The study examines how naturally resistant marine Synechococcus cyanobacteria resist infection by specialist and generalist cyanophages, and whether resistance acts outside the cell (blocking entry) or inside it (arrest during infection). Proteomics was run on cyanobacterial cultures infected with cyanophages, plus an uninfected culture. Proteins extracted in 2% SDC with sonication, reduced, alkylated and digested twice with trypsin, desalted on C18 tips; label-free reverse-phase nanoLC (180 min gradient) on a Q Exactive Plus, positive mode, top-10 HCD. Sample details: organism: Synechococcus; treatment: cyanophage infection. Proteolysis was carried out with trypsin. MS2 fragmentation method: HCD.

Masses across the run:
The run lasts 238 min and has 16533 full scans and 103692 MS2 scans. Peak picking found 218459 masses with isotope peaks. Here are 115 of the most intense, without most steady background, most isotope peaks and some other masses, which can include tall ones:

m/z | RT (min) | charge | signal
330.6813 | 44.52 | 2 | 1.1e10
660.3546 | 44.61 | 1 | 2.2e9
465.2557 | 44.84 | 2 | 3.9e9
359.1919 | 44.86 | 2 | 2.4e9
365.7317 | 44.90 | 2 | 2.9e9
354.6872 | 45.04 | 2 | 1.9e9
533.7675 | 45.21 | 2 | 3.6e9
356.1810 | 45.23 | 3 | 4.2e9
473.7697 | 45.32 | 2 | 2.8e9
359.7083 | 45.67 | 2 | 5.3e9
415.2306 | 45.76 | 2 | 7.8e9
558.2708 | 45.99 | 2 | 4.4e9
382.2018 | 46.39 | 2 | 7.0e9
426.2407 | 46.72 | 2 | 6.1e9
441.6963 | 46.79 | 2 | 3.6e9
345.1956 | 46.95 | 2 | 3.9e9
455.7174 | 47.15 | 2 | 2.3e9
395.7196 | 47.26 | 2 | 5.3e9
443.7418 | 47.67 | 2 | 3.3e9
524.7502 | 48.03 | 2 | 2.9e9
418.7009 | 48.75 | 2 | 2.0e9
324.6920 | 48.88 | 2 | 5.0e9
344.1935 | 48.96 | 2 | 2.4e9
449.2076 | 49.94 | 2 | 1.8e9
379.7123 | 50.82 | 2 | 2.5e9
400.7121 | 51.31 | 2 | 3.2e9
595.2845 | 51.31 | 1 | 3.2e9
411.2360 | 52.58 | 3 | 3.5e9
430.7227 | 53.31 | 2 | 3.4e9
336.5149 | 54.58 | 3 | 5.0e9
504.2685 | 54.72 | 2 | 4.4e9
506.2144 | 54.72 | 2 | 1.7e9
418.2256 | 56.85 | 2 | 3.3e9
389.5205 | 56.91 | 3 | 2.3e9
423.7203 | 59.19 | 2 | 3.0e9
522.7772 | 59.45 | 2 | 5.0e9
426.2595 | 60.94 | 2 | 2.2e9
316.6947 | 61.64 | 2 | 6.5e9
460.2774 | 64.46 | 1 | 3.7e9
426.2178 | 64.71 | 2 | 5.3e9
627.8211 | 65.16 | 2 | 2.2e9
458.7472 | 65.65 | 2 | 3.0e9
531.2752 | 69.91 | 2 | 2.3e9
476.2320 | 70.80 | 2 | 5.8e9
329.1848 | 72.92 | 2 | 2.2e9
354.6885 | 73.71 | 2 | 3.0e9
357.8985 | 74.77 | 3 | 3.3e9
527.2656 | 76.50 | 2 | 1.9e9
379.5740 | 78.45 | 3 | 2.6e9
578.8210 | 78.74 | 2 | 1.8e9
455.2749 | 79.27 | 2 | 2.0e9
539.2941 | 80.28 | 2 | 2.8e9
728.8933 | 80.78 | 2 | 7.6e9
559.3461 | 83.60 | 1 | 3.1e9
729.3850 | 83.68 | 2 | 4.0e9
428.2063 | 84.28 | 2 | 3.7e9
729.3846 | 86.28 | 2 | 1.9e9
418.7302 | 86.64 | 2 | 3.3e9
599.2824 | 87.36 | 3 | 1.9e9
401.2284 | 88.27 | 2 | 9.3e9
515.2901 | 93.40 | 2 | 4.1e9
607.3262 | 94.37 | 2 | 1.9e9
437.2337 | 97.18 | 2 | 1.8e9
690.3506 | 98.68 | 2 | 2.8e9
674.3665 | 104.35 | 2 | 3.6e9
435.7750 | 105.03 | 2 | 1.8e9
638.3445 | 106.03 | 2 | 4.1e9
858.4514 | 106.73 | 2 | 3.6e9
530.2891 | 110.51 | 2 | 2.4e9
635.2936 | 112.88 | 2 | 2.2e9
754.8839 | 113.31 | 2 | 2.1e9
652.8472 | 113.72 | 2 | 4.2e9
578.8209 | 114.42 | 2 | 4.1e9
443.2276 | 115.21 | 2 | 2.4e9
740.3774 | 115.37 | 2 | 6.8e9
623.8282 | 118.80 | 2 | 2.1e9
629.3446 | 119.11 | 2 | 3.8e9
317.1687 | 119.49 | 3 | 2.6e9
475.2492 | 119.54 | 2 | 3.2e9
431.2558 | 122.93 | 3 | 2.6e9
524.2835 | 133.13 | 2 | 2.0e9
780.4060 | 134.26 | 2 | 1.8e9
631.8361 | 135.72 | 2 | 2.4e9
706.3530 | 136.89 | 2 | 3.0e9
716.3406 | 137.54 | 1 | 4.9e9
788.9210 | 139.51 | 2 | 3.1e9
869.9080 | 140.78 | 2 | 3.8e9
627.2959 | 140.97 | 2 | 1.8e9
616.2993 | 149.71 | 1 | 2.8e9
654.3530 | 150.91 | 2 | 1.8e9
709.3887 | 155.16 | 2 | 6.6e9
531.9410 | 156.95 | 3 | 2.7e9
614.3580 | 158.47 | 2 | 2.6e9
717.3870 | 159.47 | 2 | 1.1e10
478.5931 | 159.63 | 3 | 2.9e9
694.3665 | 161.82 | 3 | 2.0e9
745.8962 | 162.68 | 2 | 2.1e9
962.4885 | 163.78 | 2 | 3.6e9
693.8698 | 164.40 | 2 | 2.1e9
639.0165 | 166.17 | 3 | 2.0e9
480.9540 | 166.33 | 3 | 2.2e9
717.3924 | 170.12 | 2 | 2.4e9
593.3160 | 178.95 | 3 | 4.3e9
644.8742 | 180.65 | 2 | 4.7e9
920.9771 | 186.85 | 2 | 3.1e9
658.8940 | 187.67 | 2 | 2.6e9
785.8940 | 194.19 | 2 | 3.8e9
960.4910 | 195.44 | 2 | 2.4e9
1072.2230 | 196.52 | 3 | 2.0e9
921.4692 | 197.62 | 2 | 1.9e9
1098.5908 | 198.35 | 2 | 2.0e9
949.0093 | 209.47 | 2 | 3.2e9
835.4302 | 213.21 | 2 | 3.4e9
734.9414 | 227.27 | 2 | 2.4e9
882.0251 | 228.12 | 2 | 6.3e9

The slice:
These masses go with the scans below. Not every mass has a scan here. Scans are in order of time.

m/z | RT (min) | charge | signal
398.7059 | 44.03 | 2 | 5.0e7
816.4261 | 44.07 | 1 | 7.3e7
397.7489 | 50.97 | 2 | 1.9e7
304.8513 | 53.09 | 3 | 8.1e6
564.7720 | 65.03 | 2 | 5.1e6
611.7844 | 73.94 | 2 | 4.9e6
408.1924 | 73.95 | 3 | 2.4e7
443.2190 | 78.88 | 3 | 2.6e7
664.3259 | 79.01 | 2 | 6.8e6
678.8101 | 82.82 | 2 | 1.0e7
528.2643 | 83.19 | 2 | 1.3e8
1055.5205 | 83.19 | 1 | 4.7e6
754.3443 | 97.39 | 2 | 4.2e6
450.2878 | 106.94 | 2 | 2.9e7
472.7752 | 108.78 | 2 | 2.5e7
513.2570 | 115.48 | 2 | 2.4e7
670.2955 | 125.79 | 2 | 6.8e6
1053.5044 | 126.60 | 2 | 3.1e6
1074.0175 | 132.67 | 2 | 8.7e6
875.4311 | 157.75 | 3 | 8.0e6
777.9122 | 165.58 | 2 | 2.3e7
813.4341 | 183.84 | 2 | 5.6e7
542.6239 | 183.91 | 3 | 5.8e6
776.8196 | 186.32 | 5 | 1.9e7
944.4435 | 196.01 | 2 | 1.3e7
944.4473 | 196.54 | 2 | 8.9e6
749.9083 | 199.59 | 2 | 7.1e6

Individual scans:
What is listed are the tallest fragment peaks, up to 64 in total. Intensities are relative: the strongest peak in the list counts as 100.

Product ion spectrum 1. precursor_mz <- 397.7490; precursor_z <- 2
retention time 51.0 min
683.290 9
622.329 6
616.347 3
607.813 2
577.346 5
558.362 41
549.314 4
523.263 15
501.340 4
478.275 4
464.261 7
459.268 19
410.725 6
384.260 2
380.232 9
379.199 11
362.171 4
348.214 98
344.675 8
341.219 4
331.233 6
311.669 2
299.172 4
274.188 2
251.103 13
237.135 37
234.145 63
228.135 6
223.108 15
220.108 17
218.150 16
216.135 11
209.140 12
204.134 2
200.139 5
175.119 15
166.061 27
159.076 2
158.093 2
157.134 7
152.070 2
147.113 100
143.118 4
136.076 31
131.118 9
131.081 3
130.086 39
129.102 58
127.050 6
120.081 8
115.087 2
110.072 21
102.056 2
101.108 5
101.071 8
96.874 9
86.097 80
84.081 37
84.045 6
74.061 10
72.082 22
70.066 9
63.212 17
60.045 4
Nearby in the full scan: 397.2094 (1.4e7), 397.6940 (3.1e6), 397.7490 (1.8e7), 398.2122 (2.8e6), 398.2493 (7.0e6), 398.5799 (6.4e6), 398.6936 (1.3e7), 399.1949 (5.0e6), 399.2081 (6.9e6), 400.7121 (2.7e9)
Labelled peaks:
147.113 → y1 +K
218.150 → y2 +A
331.233 → y3 +L
501.340 → y5 +GI
558.362 → y6 +G
348.214 → y7++ +H
237.135 → b2 +VH
464.261 → b5 +GGI
577.346 → b6 +L
129.102 → y1-H2O
130.086 → y1-NH3
200.139 → y2-H2O
209.140 → a2
228.135 → int GGI
341.219 → int GGIL
72.082 → imm V
84.081 → imm K-NH3
86.097 → imm L/I
101.108 → imm K
110.072 → imm H
Assignment: VHGGILAK (confidence 99%)

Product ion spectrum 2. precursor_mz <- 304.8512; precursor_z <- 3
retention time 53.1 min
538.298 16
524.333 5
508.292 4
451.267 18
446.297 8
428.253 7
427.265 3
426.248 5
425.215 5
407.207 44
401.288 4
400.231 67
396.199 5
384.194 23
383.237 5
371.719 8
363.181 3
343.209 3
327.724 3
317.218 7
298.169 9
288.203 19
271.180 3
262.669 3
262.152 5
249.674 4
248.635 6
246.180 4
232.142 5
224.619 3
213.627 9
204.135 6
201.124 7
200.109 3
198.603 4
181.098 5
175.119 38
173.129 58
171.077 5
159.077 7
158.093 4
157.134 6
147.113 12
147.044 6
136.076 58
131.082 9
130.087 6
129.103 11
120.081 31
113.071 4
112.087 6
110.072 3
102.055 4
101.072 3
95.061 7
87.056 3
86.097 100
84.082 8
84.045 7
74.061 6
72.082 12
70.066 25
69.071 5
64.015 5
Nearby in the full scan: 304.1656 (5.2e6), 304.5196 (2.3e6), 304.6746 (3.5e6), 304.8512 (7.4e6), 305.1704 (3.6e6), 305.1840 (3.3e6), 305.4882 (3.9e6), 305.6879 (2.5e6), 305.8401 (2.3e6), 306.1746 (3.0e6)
Labelled peaks:
175.119 → y1 +R
288.203 → y2 +L
401.288 → y3 +L
249.674 → y4++ +P
327.724 → y5++ +R
158.093 → y1-NH3
271.180 → y2-NH3
70.066 → imm P
86.097 → imm L/I
87.056 → imm N
112.087 → imm R-NH3
Assignment: (+57.02)-NSRPLLR (confidence 60%); else anything else (confidence 40%)

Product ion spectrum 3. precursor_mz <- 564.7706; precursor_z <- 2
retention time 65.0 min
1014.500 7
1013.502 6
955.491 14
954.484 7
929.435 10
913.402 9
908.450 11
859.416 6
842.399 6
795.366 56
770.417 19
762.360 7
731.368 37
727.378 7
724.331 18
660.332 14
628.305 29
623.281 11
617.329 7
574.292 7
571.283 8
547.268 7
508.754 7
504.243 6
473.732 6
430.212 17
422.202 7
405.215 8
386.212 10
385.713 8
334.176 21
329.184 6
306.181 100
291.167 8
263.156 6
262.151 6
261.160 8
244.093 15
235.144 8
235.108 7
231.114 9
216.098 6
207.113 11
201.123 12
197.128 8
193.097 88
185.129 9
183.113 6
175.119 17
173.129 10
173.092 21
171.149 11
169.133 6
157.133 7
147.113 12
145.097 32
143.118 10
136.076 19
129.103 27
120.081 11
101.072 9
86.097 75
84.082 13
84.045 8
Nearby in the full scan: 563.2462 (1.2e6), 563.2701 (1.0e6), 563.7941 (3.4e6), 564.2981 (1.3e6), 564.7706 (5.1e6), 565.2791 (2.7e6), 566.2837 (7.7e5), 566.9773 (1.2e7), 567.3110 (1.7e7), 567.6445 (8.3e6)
Labelled peaks:
175.119 → y1 +R
623.281 → y5
724.331 → y6 +T
795.366 → y7 +A
908.450 → y8 +L
334.176 → b2 +(+57.02)-YL
405.215 → b3 +A
660.332 → y6-CH4SO
731.368 → y7-CH4SO
193.097 → a1
306.181 → a2
145.097 → int AT-CO
157.133 → int LA-CO
173.092 → int AT
185.129 → int LA
84.045 → imm E-H2O
86.097 → imm L/I
136.076 → imm Y
Assignment: (+57.02)-YLATTEAM(+15.99)R (confidence 85%); else anything else (confidence 15%)

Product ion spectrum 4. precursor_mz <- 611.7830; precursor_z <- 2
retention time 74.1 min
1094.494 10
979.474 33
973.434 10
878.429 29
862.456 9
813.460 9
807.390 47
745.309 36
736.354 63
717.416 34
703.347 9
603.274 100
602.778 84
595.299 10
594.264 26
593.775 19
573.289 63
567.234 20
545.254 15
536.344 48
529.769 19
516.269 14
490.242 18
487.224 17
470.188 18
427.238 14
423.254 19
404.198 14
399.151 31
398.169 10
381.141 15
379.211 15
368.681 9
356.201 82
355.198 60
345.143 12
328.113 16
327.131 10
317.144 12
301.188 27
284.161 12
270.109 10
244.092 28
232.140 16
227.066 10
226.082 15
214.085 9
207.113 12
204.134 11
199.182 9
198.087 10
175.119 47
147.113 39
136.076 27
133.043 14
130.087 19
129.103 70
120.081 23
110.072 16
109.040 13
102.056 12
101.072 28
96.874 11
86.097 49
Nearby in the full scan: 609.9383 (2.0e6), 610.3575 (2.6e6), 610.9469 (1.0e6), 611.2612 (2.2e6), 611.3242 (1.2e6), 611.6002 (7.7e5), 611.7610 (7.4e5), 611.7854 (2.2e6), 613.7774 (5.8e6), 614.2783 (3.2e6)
Labelled peaks:
175.119 → y1 +R
232.140 → y2 +G
379.211 → y3 +F
516.269 → y4 +H
573.289 → y5 +G
736.354 → y6 +Y
368.681 → y6++
807.390 → y7 +A
404.198 → y7++
878.429 → y8 +A
979.474 → y9 +T
490.242 → y9++
1094.494 → y10 +D
244.092 → b2 +QD
345.143 → b3 +T
226.082 → b2-H2O
227.066 → b2-NH3
327.131 → b3-H2O
328.113 → b3-NH3
398.169 → b4-H2O
399.151 → b4-NH3
470.188 → b5-NH3
101.072 → a1
317.144 → a3
602.778 → precursor-H2O++
603.274 → precursor-NH3++
110.072 → imm H
120.081 → imm F
136.076 → imm Y
Assignment: QDTAAYGHFGR (confidence 99%)

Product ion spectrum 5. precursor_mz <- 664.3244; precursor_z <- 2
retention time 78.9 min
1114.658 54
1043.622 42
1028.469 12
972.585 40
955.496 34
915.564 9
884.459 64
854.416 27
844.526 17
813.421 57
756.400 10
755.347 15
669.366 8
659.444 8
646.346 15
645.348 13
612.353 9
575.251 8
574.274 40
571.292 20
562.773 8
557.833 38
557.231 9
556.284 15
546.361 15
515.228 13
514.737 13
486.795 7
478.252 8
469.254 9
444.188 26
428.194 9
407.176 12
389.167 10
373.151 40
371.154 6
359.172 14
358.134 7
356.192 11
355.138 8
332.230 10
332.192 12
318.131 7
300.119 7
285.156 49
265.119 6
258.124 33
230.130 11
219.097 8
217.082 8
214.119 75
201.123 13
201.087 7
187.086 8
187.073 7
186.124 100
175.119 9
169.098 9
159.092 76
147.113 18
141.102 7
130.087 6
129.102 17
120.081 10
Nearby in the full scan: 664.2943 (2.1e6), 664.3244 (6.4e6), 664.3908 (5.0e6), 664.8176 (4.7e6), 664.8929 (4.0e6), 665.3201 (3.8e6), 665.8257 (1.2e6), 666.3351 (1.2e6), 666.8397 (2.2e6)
Labelled peaks:
147.113 → y1 +K
332.192 → y3 +GQ
469.254 → y4 +H
556.284 → y5 +S
669.366 → y6 +L
756.400 → y7 +S
813.421 → y8 +G
884.459 → y9 +A
955.496 → y10 +A
478.252 → y10++
571.292 → y11++ +W
187.073 → b2 +AD
373.151 → b3 +W
444.188 → b4 +A
515.228 → b5 +A
129.102 → y1-H2O
130.087 → y1-NH3
562.773 → y11-NH3++
355.138 → b3-H2O
159.092 → imm W
Assignment: ADWAAGSLSHGQK (confidence 99%)

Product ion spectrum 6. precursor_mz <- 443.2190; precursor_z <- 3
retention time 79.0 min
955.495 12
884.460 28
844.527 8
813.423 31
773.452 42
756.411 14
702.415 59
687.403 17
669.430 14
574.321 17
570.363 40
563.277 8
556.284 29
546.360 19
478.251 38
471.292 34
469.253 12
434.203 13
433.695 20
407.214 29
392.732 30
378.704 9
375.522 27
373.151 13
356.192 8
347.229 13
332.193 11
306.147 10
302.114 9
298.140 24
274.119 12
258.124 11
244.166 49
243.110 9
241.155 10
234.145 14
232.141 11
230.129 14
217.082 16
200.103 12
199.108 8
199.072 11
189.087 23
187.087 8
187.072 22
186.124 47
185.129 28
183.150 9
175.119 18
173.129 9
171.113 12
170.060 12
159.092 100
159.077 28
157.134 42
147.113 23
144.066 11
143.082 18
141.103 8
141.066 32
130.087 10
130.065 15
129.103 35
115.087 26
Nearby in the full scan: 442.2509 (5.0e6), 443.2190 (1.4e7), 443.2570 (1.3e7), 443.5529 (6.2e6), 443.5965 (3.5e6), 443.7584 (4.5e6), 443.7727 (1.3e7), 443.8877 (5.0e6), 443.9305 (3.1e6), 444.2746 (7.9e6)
The same neutral mass as scan 5, at another charge and at about the same time. The peaks in common include scan 5's y1, y3, y4, y5, y8, y9, y10 and y10++.
Labelled peaks:
147.113 → y1 +K
332.193 → y3 +GQ
469.253 → y4 +H
556.284 → y5 +S
378.704 → y7++ +SL
813.423 → y8 +G
407.214 → y8++
884.460 → y9 +A
955.495 → y10 +A
478.251 → y10++
187.072 → b2 +AD
373.151 → b3 +W
129.103 → y1-H2O
130.087 → y1-NH3
159.077 → a2
200.103 → int AAG
159.092 → imm W
Assignment: ADWAAGSLSHGQK (confidence 99%)

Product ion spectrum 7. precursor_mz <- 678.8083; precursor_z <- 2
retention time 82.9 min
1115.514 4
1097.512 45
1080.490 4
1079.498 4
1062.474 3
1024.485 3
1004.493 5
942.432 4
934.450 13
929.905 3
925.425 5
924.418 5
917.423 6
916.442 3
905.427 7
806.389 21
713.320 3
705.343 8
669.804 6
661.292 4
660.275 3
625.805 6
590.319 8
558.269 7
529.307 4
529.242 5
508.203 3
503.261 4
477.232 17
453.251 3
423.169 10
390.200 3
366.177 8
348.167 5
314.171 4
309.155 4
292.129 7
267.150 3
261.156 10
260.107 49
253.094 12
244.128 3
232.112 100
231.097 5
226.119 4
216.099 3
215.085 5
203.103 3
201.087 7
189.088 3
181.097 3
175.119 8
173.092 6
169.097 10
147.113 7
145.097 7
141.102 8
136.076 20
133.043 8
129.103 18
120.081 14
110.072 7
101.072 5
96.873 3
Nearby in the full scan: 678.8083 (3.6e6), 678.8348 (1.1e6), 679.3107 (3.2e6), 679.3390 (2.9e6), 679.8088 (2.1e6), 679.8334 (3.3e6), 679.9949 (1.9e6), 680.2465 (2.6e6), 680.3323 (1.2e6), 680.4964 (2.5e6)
Labelled peaks:
147.113 → y1 +K
261.156 → y2 +N
390.200 → y3 +E
477.232 → y4 +S
590.319 → y5 +I
705.343 → y6 +D
806.389 → y7 +T
934.450 → y8 +Q
1097.512 → y9 +Y
260.107 → b2 +C(+57.02)V
423.169 → b3 +Y
129.103 → y1-H2O
244.128 → y2-NH3
916.442 → y8-H2O
917.423 → y8-NH3
1079.498 → y9-H2O
1080.490 → y9-NH3
133.043 → a1
232.112 → a2
669.804 → precursor-H2O++
292.129 → int YQ
508.203 → int YQTD
101.072 → imm Q
136.076 → imm Y
Assignment: C(+57.02)VYQTDISENK (confidence 99%)

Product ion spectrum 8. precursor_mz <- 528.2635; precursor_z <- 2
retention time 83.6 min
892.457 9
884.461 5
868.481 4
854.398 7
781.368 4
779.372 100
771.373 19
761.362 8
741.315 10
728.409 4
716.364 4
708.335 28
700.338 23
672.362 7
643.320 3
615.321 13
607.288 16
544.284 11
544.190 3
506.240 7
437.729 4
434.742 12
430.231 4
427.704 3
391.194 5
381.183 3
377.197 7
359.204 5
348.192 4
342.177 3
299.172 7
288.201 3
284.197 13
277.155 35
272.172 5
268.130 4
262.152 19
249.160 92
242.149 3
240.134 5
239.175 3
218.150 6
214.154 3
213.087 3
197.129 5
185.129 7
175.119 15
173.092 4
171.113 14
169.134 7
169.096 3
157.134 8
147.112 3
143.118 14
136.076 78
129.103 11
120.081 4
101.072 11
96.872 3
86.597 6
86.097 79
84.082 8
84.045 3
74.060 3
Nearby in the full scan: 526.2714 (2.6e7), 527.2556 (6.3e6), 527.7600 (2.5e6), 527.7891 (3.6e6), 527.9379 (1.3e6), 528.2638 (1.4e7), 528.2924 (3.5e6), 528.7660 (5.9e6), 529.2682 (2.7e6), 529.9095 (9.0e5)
Labelled peaks:
175.119 → y1 +R
377.197 → y3 +AM
506.240 → y4 +E
607.288 → y5 +T
708.335 → y6 +T
779.372 → y7 +A
892.457 → y8 +L
277.155 → b2 +YL
348.192 → b3 +A
761.362 → y7-H2O
381.183 → y7-H2O++
437.729 → y8-H2O++
249.160 → a2
157.134 → int LA-CO
173.092 → int AT
185.129 → int LA
74.060 → imm T
84.045 → imm E-H2O
86.097 → imm L/I
136.076 → imm Y
Assignment: YLATTEAMR (confidence 99%)
Further peaks fit a co-eluting peptide: GLLAGDGQAPR, charge 2, m/z 527.79; its peaks: b2 171.113, y2 272.172, b3 284.197, y6 643.320, y7 700.338, y8 771.373, y9 884.461

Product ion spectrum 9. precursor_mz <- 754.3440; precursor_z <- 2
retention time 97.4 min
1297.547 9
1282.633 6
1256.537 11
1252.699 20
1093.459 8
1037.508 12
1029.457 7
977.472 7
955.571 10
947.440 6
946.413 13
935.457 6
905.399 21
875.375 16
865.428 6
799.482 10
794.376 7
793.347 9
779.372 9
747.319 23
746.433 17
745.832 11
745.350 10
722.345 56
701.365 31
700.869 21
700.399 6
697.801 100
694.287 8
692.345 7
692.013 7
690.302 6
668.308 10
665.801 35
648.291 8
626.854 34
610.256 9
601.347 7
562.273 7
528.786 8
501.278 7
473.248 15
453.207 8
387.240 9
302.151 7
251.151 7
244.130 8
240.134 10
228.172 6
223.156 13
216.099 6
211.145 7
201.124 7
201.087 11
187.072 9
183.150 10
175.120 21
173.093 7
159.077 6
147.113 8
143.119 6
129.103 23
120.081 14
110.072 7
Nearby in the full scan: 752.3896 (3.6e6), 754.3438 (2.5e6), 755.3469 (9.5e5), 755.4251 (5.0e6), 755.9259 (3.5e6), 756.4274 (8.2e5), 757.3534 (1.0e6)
Labelled peaks: no assignments
Assignment: unknown

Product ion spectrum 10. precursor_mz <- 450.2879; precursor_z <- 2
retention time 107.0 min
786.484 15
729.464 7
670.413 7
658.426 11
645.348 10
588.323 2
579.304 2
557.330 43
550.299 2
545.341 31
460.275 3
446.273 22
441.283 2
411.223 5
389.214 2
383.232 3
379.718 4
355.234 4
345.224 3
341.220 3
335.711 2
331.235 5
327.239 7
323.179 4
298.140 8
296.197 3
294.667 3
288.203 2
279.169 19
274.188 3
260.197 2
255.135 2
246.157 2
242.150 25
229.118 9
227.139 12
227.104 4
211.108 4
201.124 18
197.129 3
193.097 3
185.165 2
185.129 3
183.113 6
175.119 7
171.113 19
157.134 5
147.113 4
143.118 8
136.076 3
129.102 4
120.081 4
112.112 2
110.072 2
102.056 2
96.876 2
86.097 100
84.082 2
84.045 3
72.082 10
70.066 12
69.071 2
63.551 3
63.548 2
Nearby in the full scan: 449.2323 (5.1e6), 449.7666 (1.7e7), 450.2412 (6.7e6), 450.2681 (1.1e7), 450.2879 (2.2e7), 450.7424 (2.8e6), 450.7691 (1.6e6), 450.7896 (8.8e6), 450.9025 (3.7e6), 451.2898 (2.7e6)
Labelled peaks:
175.119 → y1 +R
246.157 → y2 +A
345.224 → y3 +V
446.273 → y4 +T
545.341 → y5 +V
658.426 → y6 +L
729.464 → y7 +A
786.484 → y8 +G
171.113 → b2 +LG
242.150 → b3 +A
355.234 → b4 +L
143.118 → a2
327.239 → a4
441.283 → precursor-H2O++
157.134 → int AL-CO
183.113 → int VT-H2O
185.129 → int AL
201.124 → int VT
341.220 → int GALV
72.082 → imm V
86.097 → imm L/I
Assignment: LGALVTVAR (confidence 99%)
Further peaks fit a co-eluting peptide: EVIPEALK, charge 2, m/z 449.77; its peaks: y1 147.113, b2 229.118, y2 260.197, y3 331.235, y4 460.275, y5 557.330, y6 670.413

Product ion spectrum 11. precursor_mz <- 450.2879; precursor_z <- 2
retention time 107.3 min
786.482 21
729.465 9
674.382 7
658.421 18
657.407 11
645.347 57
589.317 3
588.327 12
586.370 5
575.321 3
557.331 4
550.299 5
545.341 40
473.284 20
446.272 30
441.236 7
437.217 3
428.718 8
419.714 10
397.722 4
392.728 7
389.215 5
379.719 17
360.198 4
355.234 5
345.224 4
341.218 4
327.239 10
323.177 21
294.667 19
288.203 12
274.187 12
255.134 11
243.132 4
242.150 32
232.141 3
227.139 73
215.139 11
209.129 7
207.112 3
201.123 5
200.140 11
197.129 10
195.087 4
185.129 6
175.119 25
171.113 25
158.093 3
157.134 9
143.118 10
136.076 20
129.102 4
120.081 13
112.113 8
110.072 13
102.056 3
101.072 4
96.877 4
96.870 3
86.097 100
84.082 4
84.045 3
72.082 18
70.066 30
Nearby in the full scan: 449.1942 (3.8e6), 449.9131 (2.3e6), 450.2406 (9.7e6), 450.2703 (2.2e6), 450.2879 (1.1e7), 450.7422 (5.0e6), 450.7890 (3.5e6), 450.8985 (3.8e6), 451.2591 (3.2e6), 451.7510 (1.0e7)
Same precursor as scan 10 and at about the same time. Shared peaks include scan 10's b4, y1, y3, y4, y5, y6, y7 and y8.
Labelled peaks:
175.119 → y1 +R
345.224 → y3 +VA
446.272 → y4 +T
545.341 → y5 +V
658.421 → y6 +L
729.465 → y7 +A
786.482 → y8 +G
171.113 → b2 +LG
242.150 → b3 +A
355.234 → b4 +L
158.093 → y1-NH3
143.118 → a2
327.239 → a4
341.218 → int GALV
72.082 → imm V
86.097 → imm L/I
Assignment: LGALVTVAR (confidence 99%)
Further peaks fit a co-eluting peptide: ELAIIQGR, charge 2, m/z 450.27; its peaks: y2 232.141, b2 243.132, y3 360.198, y4 473.284, y5 586.370, y6 657.407

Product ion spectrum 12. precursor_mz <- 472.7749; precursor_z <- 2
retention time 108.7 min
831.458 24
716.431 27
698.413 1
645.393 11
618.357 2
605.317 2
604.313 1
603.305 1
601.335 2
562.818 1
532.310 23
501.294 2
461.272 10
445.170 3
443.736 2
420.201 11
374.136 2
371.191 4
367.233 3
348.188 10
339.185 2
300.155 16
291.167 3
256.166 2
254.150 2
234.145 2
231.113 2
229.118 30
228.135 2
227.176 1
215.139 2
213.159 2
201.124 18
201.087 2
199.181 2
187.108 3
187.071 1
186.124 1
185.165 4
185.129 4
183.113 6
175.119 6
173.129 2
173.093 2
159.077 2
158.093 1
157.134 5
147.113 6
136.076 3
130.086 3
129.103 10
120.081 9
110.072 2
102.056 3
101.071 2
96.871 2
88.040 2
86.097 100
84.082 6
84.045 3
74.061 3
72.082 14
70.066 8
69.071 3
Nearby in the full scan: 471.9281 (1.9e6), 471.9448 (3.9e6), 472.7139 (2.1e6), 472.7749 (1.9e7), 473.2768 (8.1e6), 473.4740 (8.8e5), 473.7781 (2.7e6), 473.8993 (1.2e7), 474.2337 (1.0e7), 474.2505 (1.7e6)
Labelled peaks:
147.113 → y1 +K
234.145 → y2 +S
291.167 → y3 +G
348.188 → y4 +G
461.272 → y5 +L
532.310 → y6 +A
645.393 → y7 +L
716.431 → y8 +A
831.458 → y9 +D
229.118 → b2 +ID
300.155 → b3 +A
129.103 → y1-H2O
130.086 → y1-NH3
698.413 → y8-H2O
201.124 → a2
157.134 → int AL-CO
159.077 → int DA-CO
185.129 → int AL
187.071 → int DA
228.135 → int LGG
256.166 → int ALA
371.191 → int DALA
84.082 → imm K-NH3
86.097 → imm L/I
88.040 → imm D
Assignment: IDALALGGSK (confidence 99%)

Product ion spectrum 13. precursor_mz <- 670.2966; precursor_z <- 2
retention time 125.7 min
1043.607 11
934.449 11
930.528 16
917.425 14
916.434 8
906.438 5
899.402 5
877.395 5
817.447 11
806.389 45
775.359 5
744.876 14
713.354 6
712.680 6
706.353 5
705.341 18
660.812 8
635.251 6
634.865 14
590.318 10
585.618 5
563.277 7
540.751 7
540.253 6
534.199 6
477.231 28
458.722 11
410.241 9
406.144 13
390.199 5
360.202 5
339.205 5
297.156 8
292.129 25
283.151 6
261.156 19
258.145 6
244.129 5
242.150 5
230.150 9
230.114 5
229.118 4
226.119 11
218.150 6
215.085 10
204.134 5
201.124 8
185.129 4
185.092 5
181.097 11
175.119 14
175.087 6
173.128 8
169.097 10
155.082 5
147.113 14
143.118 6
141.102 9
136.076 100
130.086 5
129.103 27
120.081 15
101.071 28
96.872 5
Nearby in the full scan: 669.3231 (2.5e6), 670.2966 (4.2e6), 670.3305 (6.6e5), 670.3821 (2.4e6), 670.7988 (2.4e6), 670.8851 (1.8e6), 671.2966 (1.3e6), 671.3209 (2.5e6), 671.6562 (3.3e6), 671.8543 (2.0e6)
Relative to scan 7, this peptide measures about 17.02 Da lighter. Shared peaks include scan 7's y1, y2, y3, y4, y5, y6, y7 and y8. Shifted by that mass: that scan's b3 to 406.144.
Labelled peaks:
147.113 → y1 +K
261.156 → y2 +N
390.199 → y3 +E
477.231 → y4 +S
590.318 → y5 +I
705.341 → y6 +D
806.389 → y7 +T
934.449 → y8 +Q
406.144 → b3 +C(+39.99)VY
534.199 → b4 +Q
635.251 → b5 +T
129.103 → y1-H2O
130.086 → y1-NH3
244.129 → y2-NH3
916.434 → y8-H2O
917.425 → y8-NH3
458.722 → y8-H2O++
540.253 → y9-H2O++
540.751 → y9-NH3++
215.085 → a2
173.128 → int IS-CO
201.124 → int IS
229.118 → int DI
230.114 → int QT
292.129 → int YQ
101.071 → imm Q
136.076 → imm Y
Assignment: C(+39.99)VYQTDISENK (confidence 70%); else anything else (confidence 30%)

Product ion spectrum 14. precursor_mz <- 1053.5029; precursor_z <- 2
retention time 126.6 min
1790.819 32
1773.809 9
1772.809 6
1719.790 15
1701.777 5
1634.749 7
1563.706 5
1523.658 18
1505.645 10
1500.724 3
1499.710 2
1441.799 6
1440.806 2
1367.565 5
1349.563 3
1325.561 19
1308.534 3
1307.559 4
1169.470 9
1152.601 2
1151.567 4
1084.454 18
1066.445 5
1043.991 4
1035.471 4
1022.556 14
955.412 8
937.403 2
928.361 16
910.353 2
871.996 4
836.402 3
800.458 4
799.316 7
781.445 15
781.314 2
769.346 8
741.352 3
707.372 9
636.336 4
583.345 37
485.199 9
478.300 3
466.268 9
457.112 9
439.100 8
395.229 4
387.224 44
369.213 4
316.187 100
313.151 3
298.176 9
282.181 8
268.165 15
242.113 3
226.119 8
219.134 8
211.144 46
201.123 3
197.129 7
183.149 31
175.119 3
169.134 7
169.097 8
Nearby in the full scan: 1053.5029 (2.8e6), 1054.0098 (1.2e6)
Labelled peaks:
219.134 → y2 +LS
316.187 → y3 +P
387.224 → y4 +A
583.345 → y6 +PV
781.445 → y8 +PT
1022.556 → y10 +P(+15.99)Q
769.346 → b9
955.412 → b11 +GE
1084.454 → b12 +E
1325.561 → b14 +P(+15.99)Q
1523.658 → b16 +PT
1719.790 → b18 +PV
1790.819 → b19 +A
201.123 → y2-H2O
298.176 → y3-H2O
369.213 → y4-H2O
1563.706 → y16-NH3
937.403 → b11-H2O
1066.445 → b12-H2O
1307.559 → b14-H2O
1308.534 → b14-NH3
1505.645 → b16-H2O
1701.777 → b18-H2O
1772.809 → b19-H2O
1773.809 → b19-NH3
741.352 → a9
169.097 → int AP
169.134 → int VP-CO
183.149 → int PL-CO
197.129 → int VP
211.144 → int PL
226.119 → int PQ
242.113 → int P(+15.99)Q
268.165 → int PVA
282.181 → int APL
313.151 → int PQS
395.229 → int PTPV
466.268 → int PTPVA
478.300 → int PVAPL
485.199 → int PQSGD
636.336 → int P(+15.99)QPTPV
Assignment: GVPQSGDGAGEEP(+15.99)QPTPVAPLS (confidence 40%); else anything else (confidence 60%)

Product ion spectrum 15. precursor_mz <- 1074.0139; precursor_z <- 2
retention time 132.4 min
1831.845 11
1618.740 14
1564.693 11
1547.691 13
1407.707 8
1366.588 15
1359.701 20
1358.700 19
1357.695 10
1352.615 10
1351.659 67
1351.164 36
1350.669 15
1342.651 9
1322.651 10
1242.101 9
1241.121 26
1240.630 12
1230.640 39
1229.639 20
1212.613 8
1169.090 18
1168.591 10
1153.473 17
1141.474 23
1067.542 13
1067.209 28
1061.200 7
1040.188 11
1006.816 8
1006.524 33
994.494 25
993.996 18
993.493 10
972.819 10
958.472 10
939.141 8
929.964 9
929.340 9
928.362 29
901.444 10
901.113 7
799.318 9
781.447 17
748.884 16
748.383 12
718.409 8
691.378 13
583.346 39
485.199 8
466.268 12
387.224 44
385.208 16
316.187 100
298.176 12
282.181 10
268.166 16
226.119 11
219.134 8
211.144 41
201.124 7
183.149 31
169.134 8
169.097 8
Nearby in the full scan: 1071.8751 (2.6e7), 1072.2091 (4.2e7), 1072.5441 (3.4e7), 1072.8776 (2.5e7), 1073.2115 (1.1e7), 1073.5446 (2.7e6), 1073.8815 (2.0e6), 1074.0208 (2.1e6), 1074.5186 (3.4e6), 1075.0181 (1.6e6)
Labelled peaks: no assignments
Assignment: unassigned

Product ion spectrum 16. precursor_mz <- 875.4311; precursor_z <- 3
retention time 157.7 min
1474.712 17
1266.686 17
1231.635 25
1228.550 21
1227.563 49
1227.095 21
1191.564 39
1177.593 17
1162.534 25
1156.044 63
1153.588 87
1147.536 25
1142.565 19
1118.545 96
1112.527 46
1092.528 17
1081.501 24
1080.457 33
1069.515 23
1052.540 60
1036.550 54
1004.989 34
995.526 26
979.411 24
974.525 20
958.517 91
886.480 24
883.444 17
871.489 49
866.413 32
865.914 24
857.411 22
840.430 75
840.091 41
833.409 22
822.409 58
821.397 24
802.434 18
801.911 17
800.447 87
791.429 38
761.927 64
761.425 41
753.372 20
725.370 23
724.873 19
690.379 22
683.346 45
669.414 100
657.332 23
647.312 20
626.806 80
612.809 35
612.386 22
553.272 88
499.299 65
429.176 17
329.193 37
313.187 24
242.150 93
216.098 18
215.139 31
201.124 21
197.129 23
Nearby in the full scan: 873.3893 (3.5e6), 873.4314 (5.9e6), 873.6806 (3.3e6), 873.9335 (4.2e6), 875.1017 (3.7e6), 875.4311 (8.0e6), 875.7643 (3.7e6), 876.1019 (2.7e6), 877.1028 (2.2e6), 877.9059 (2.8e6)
Labelled peaks: no assignments
Assignment: none found

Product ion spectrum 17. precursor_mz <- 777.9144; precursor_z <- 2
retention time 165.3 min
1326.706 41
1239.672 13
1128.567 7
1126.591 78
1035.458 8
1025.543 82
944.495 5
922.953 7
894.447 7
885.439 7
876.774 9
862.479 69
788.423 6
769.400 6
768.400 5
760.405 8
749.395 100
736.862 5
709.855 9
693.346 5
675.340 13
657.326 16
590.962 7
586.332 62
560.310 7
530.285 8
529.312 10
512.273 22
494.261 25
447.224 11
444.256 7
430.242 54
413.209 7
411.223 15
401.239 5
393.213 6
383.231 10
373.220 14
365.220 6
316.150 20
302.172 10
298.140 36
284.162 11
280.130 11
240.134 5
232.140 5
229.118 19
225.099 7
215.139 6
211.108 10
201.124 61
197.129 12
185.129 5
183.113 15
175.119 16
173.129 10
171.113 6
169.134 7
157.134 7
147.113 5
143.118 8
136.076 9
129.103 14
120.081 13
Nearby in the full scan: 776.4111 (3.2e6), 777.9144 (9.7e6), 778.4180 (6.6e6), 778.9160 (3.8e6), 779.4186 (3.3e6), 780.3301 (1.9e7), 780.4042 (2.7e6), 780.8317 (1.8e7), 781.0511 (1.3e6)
Labelled peaks:
175.119 → y1 +R
373.220 → y3 +PT
430.242 → y4 +G
529.312 → y5 +V
586.332 → y6 +G
749.395 → y7 +Y
862.479 → y8 +I
1025.543 → y9 +Y
1126.591 → y10 +T
1239.672 → y11 +L
1326.706 → y12 +S
229.118 → b2 +EV
316.150 → b3 +S
530.285 → b5 +LT
693.346 → b6 +Y
211.108 → b2-H2O
298.140 → b3-H2O
411.223 → b4-H2O
512.273 → b5-H2O
675.340 → b6-H2O
788.423 → b7-H2O
201.124 → a2
769.400 → precursor-NH3++
197.129 → int LT-H2O
215.139 → int LT
284.162 → int SLT-H2O
302.172 → int SLT
401.239 → int VSLT
136.076 → imm Y
Assignment: EVSLTYIYGVGPTR (confidence 99%)

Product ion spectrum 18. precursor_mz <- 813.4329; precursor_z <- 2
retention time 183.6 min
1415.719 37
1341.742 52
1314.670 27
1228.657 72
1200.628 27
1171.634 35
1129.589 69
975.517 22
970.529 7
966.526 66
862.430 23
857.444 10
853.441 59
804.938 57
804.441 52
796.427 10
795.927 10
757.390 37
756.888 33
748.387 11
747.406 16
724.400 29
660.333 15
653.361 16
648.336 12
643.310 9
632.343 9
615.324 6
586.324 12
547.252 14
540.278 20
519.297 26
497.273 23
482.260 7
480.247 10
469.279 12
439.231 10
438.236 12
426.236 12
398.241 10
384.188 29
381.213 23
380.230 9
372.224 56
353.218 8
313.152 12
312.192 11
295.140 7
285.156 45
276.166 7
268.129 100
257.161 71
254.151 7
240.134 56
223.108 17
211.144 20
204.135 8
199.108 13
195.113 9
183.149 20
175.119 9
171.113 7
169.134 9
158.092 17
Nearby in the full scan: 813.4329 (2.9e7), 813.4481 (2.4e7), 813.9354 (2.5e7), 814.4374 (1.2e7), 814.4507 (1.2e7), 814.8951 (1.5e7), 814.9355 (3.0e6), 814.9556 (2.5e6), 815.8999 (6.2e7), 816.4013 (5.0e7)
Labelled peaks:
175.119 → y1 +R
276.166 → y2 +T
439.231 → y3 +Y
540.278 → y4 +T
653.361 → y5 +L
724.400 → y6 +A
853.441 → y7 +E
966.526 → y8 +I
1129.589 → y9 +Y
1200.628 → y10 +A
1314.670 → y11 +N
1415.719 → y12 +T
756.888 → y13++ +P
211.144 → b2 +LP
312.192 → b3 +T
426.236 → b4 +N
497.273 → b5 +A
660.333 → b6 +Y
158.092 → y1-NH3
480.247 → b5-NH3
643.310 → b6-NH3
183.149 → a2
398.241 → a4
469.279 → a5
632.343 → a6
295.140 → int PTN-H2O
313.152 → int PTN
384.188 → int PTNA
547.252 → int PTNAY
757.390 → y13++ isotope
Assignment: LPTNAYIEALTYTR (confidence 99%)

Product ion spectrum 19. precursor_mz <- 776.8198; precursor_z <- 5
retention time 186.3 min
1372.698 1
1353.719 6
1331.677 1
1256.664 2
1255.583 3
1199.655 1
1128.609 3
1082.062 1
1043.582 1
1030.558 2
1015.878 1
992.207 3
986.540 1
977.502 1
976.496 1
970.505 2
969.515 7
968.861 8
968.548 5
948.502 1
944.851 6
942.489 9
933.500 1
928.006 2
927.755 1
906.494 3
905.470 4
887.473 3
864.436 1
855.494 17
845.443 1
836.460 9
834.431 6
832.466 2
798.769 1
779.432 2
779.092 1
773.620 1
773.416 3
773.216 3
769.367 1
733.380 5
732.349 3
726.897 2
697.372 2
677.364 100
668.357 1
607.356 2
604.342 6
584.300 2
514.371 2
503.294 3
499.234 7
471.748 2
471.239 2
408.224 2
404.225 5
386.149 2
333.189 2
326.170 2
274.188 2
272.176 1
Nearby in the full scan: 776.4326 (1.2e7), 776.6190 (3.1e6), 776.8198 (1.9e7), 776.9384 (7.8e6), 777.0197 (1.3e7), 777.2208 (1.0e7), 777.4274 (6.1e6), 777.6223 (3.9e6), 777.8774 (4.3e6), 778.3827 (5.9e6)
Labelled peaks:
333.189 → y3 +SAR
404.225 → y4 +A
503.294 → y5 +V
604.342 → y6 +T
733.380 → y7 +E
834.431 → y8 +T
905.470 → y9 +A
976.496 → y10 +A
1372.698 → y14
986.540 → b19++
798.769 → b23+++
836.460 → b24+++ +L
906.494 → b26+++ +PI
944.851 → b27+++ +D
992.207 → b29+++ +AA
1015.878 → b30+++ +A
887.473 → y9-H2O
773.216 → precursor-NH3^5
326.170 → int DLP
773.416 → precursor-NH3^5 isotope
773.620 → precursor-NH3^5 2nd isotope
977.502 → y10 isotope
Assignment: ATTSDLHVVETRPLVAPALLHGDLPIDAAATETVASAR picked at isotope +1 (confidence 90%)

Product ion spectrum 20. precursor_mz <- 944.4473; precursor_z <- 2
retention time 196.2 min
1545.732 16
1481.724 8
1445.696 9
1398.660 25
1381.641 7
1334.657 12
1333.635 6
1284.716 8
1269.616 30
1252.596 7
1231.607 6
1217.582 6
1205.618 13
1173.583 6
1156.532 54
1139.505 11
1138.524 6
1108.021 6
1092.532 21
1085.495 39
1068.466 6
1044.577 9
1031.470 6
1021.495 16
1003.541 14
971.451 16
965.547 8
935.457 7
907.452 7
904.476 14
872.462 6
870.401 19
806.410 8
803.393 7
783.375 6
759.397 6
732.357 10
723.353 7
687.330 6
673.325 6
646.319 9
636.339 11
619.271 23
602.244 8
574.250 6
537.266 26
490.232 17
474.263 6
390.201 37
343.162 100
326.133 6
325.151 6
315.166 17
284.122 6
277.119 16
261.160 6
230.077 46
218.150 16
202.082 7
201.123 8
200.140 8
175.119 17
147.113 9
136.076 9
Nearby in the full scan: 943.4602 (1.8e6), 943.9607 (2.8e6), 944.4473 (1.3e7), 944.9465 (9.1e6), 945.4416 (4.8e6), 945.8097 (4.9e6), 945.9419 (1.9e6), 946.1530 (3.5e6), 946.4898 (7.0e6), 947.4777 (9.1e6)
Labelled peaks:
147.113 → y1 +K
218.150 → y2 +A
390.201 → y4 +GD
537.266 → y5 +F
636.339 → y6 +V
783.375 → y7 +M(+15.99)
870.401 → y8 +S
971.451 → y9 +T
1085.495 → y10 +N
1156.532 → y11 +A
1269.616 → y12 +L
1398.660 → y13 +E
1545.732 → y14 +F
230.077 → b2 +ND
343.162 → b3 +L
490.232 → b4 +F
619.271 → b5 +E
732.357 → b6 +L
803.393 → b7 +A
200.140 → y2-H2O
201.123 → y2-NH3
806.410 → y8-CH4SO
907.452 → y9-CH4SO
1021.495 → y10-CH4SO
1068.466 → y10-NH3
1092.532 → y11-CH4SO
1138.524 → y11-H2O
1139.505 → y11-NH3
1205.618 → y12-CH4SO
1252.596 → y12-NH3
1334.657 → y13-CH4SO
1381.641 → y13-NH3
1481.724 → y14-CH4SO
325.151 → b3-H2O
326.133 → b3-NH3
602.244 → b5-NH3
202.082 → a2
315.166 → a3
261.160 → int LF
277.119 → int FE
Assignment: NDLFELANTSM(+15.99)VFGDAK (confidence 99%)

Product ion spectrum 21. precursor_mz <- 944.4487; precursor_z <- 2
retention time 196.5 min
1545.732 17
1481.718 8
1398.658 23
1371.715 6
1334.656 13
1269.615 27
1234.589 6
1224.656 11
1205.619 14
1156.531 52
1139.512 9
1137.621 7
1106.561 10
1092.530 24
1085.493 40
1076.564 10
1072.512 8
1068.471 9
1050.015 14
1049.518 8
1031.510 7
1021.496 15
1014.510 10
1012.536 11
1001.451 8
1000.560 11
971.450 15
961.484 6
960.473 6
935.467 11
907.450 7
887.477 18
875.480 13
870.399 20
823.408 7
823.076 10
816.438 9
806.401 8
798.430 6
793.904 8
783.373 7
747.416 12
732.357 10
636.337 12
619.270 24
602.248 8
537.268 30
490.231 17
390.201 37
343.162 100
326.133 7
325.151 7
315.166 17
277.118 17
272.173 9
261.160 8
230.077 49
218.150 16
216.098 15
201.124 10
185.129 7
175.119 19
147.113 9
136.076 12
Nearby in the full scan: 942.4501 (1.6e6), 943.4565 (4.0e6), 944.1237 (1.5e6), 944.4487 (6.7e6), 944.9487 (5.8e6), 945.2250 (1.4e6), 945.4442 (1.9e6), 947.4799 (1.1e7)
Same precursor as scan 20 and at about the same time. The peaks in common include scan 20's y7, y8, y9, y10, y11, y12, y13 and y14.
Labelled peaks:
147.113 → y1 +K
218.150 → y2 +A
390.201 → y4 +GD
537.268 → y5 +F
636.337 → y6 +V
783.373 → y7 +M(+15.99)
870.399 → y8 +S
971.450 → y9 +T
1085.493 → y10 +N
1156.531 → y11 +A
1269.615 → y12 +L
1398.658 → y13 +E
1545.732 → y14 +F
230.077 → b2 +ND
343.162 → b3 +L
490.231 → b4 +F
619.270 → b5 +E
732.357 → b6 +L
201.124 → y2-NH3
806.401 → y8-CH4SO
907.450 → y9-CH4SO
1021.496 → y10-CH4SO
1068.471 → y10-NH3
1092.530 → y11-CH4SO
1139.512 → y11-NH3
1205.619 → y12-CH4SO
1334.656 → y13-CH4SO
325.151 → b3-H2O
326.133 → b3-NH3
602.248 → b5-NH3
1001.451 → b9-NH3
315.166 → a3
185.129 → int LA
216.098 → int NT
261.160 → int LF
277.118 → int FE
Assignment: NDLFELANTSM(+15.99)VFGDAK (confidence 99%)

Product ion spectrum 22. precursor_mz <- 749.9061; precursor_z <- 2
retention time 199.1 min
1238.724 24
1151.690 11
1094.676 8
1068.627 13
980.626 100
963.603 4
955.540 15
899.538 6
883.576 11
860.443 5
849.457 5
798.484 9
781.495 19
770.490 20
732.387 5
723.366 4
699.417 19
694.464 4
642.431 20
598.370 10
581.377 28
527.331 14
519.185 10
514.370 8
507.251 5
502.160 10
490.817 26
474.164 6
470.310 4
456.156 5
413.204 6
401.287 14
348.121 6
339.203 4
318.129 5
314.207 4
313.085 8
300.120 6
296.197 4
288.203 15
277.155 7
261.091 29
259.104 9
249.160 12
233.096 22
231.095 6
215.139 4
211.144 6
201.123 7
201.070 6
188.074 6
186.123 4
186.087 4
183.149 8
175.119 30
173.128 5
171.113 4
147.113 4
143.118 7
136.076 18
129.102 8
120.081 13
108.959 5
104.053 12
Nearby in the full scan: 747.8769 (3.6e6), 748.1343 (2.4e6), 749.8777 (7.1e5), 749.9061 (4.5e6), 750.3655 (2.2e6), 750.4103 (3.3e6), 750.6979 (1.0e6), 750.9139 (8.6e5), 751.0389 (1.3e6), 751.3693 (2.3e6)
Labelled peaks:
175.119 → y1 +R
288.203 → y2 +L
401.287 → y3 +L
514.370 → y4 +L
642.431 → y5 +Q
770.490 → y6 +Q
883.576 → y7 +L
980.626 → y8 +P
490.817 → y8++
1094.676 → y9 +N
1151.690 → y10 +G
1238.724 → y11 +S
261.091 → b2 +ME
348.121 → b3 +S
519.185 → b5 +GN
963.603 → y8-NH3
502.160 → b5-NH3
233.096 → a2
183.149 → int PL-CO
211.144 → int PL
259.104 → int SGN
339.203 → int PLQ
104.053 → imm M
Assignment: MESGNPLQQLLLR (confidence 99%)

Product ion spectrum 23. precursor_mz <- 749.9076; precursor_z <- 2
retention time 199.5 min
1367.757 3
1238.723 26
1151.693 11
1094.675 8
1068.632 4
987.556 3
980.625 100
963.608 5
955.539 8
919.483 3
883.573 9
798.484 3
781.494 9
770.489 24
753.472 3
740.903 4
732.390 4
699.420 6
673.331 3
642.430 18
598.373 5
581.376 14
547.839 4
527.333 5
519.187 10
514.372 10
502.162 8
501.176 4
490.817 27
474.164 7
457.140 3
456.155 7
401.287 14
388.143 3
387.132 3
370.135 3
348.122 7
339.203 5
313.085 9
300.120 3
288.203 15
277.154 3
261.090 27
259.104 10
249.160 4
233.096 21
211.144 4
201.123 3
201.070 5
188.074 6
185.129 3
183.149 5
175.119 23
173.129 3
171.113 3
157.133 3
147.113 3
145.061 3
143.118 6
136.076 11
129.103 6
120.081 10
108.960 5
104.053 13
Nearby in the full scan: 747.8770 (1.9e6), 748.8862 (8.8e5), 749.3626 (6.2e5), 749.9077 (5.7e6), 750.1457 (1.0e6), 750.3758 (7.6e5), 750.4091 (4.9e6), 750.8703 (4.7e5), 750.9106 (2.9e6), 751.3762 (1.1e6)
The same precursor as scan 22 and at about the same time. The peaks in common include that scan's y5, y6, y7, y8, y8++, y9, y10 and y11.
Labelled peaks:
175.119 → y1 +R
288.203 → y2 +L
401.287 → y3 +L
514.372 → y4 +L
642.430 → y5 +Q
770.489 → y6 +Q
883.573 → y7 +L
980.625 → y8 +P
490.817 → y8++
1094.675 → y9 +N
547.839 → y9++
1151.693 → y10 +G
1238.723 → y11 +S
1367.757 → y12 +E
261.090 → b2 +ME
348.122 → b3 +S
519.187 → b5 +GN
963.608 → y8-NH3
387.132 → b4-H2O
501.176 → b5-H2O
502.162 → b5-NH3
233.096 → a2
740.903 → precursor-H2O++
145.061 → int SG
183.149 → int PL-CO
211.144 → int PL
259.104 → int SGN
339.203 → int PLQ
388.143 → int ESGN
104.053 → imm M
Assignment: MESGNPLQQLLLR (confidence 99%)

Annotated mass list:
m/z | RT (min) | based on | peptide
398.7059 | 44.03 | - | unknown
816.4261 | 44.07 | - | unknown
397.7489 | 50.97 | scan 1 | VHGGILAK
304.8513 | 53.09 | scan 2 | (+57.02)-NSRPLLR (uncertain)
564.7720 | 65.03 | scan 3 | (+57.02)-YLATTEAM(+15.99)R
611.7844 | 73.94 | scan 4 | QDTAAYGHFGR
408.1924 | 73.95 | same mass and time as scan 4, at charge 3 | QDTAAYGHFGR
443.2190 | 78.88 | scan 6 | ADWAAGSLSHGQK
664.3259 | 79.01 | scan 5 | ADWAAGSLSHGQK
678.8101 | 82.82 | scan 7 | C(+57.02)VYQTDISENK
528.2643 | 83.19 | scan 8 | YLATTEAMR
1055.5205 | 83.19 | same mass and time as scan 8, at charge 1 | YLATTEAMR
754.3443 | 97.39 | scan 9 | unknown
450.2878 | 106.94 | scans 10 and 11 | LGALVTVAR
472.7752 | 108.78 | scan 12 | IDALALGGSK
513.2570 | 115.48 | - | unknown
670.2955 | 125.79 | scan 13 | C(+39.99)VYQTDISENK (uncertain)
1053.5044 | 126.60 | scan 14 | GVPQSGDGAGEEP(+15.99)QPTPVAPLS (only a guess)
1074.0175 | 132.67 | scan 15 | unknown
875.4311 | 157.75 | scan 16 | unknown
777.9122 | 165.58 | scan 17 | EVSLTYIYGVGPTR
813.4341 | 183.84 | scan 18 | LPTNAYIEALTYTR
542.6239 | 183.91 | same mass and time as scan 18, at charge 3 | LPTNAYIEALTYTR
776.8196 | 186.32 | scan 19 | ATTSDLHVVETRPLVAPALLHGDLPIDAAATETVASAR picked at isotope +1
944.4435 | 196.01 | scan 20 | NDLFELANTSM(+15.99)VFGDAK
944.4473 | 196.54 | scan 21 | NDLFELANTSM(+15.99)VFGDAK
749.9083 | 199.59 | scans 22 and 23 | MESGNPLQQLLLR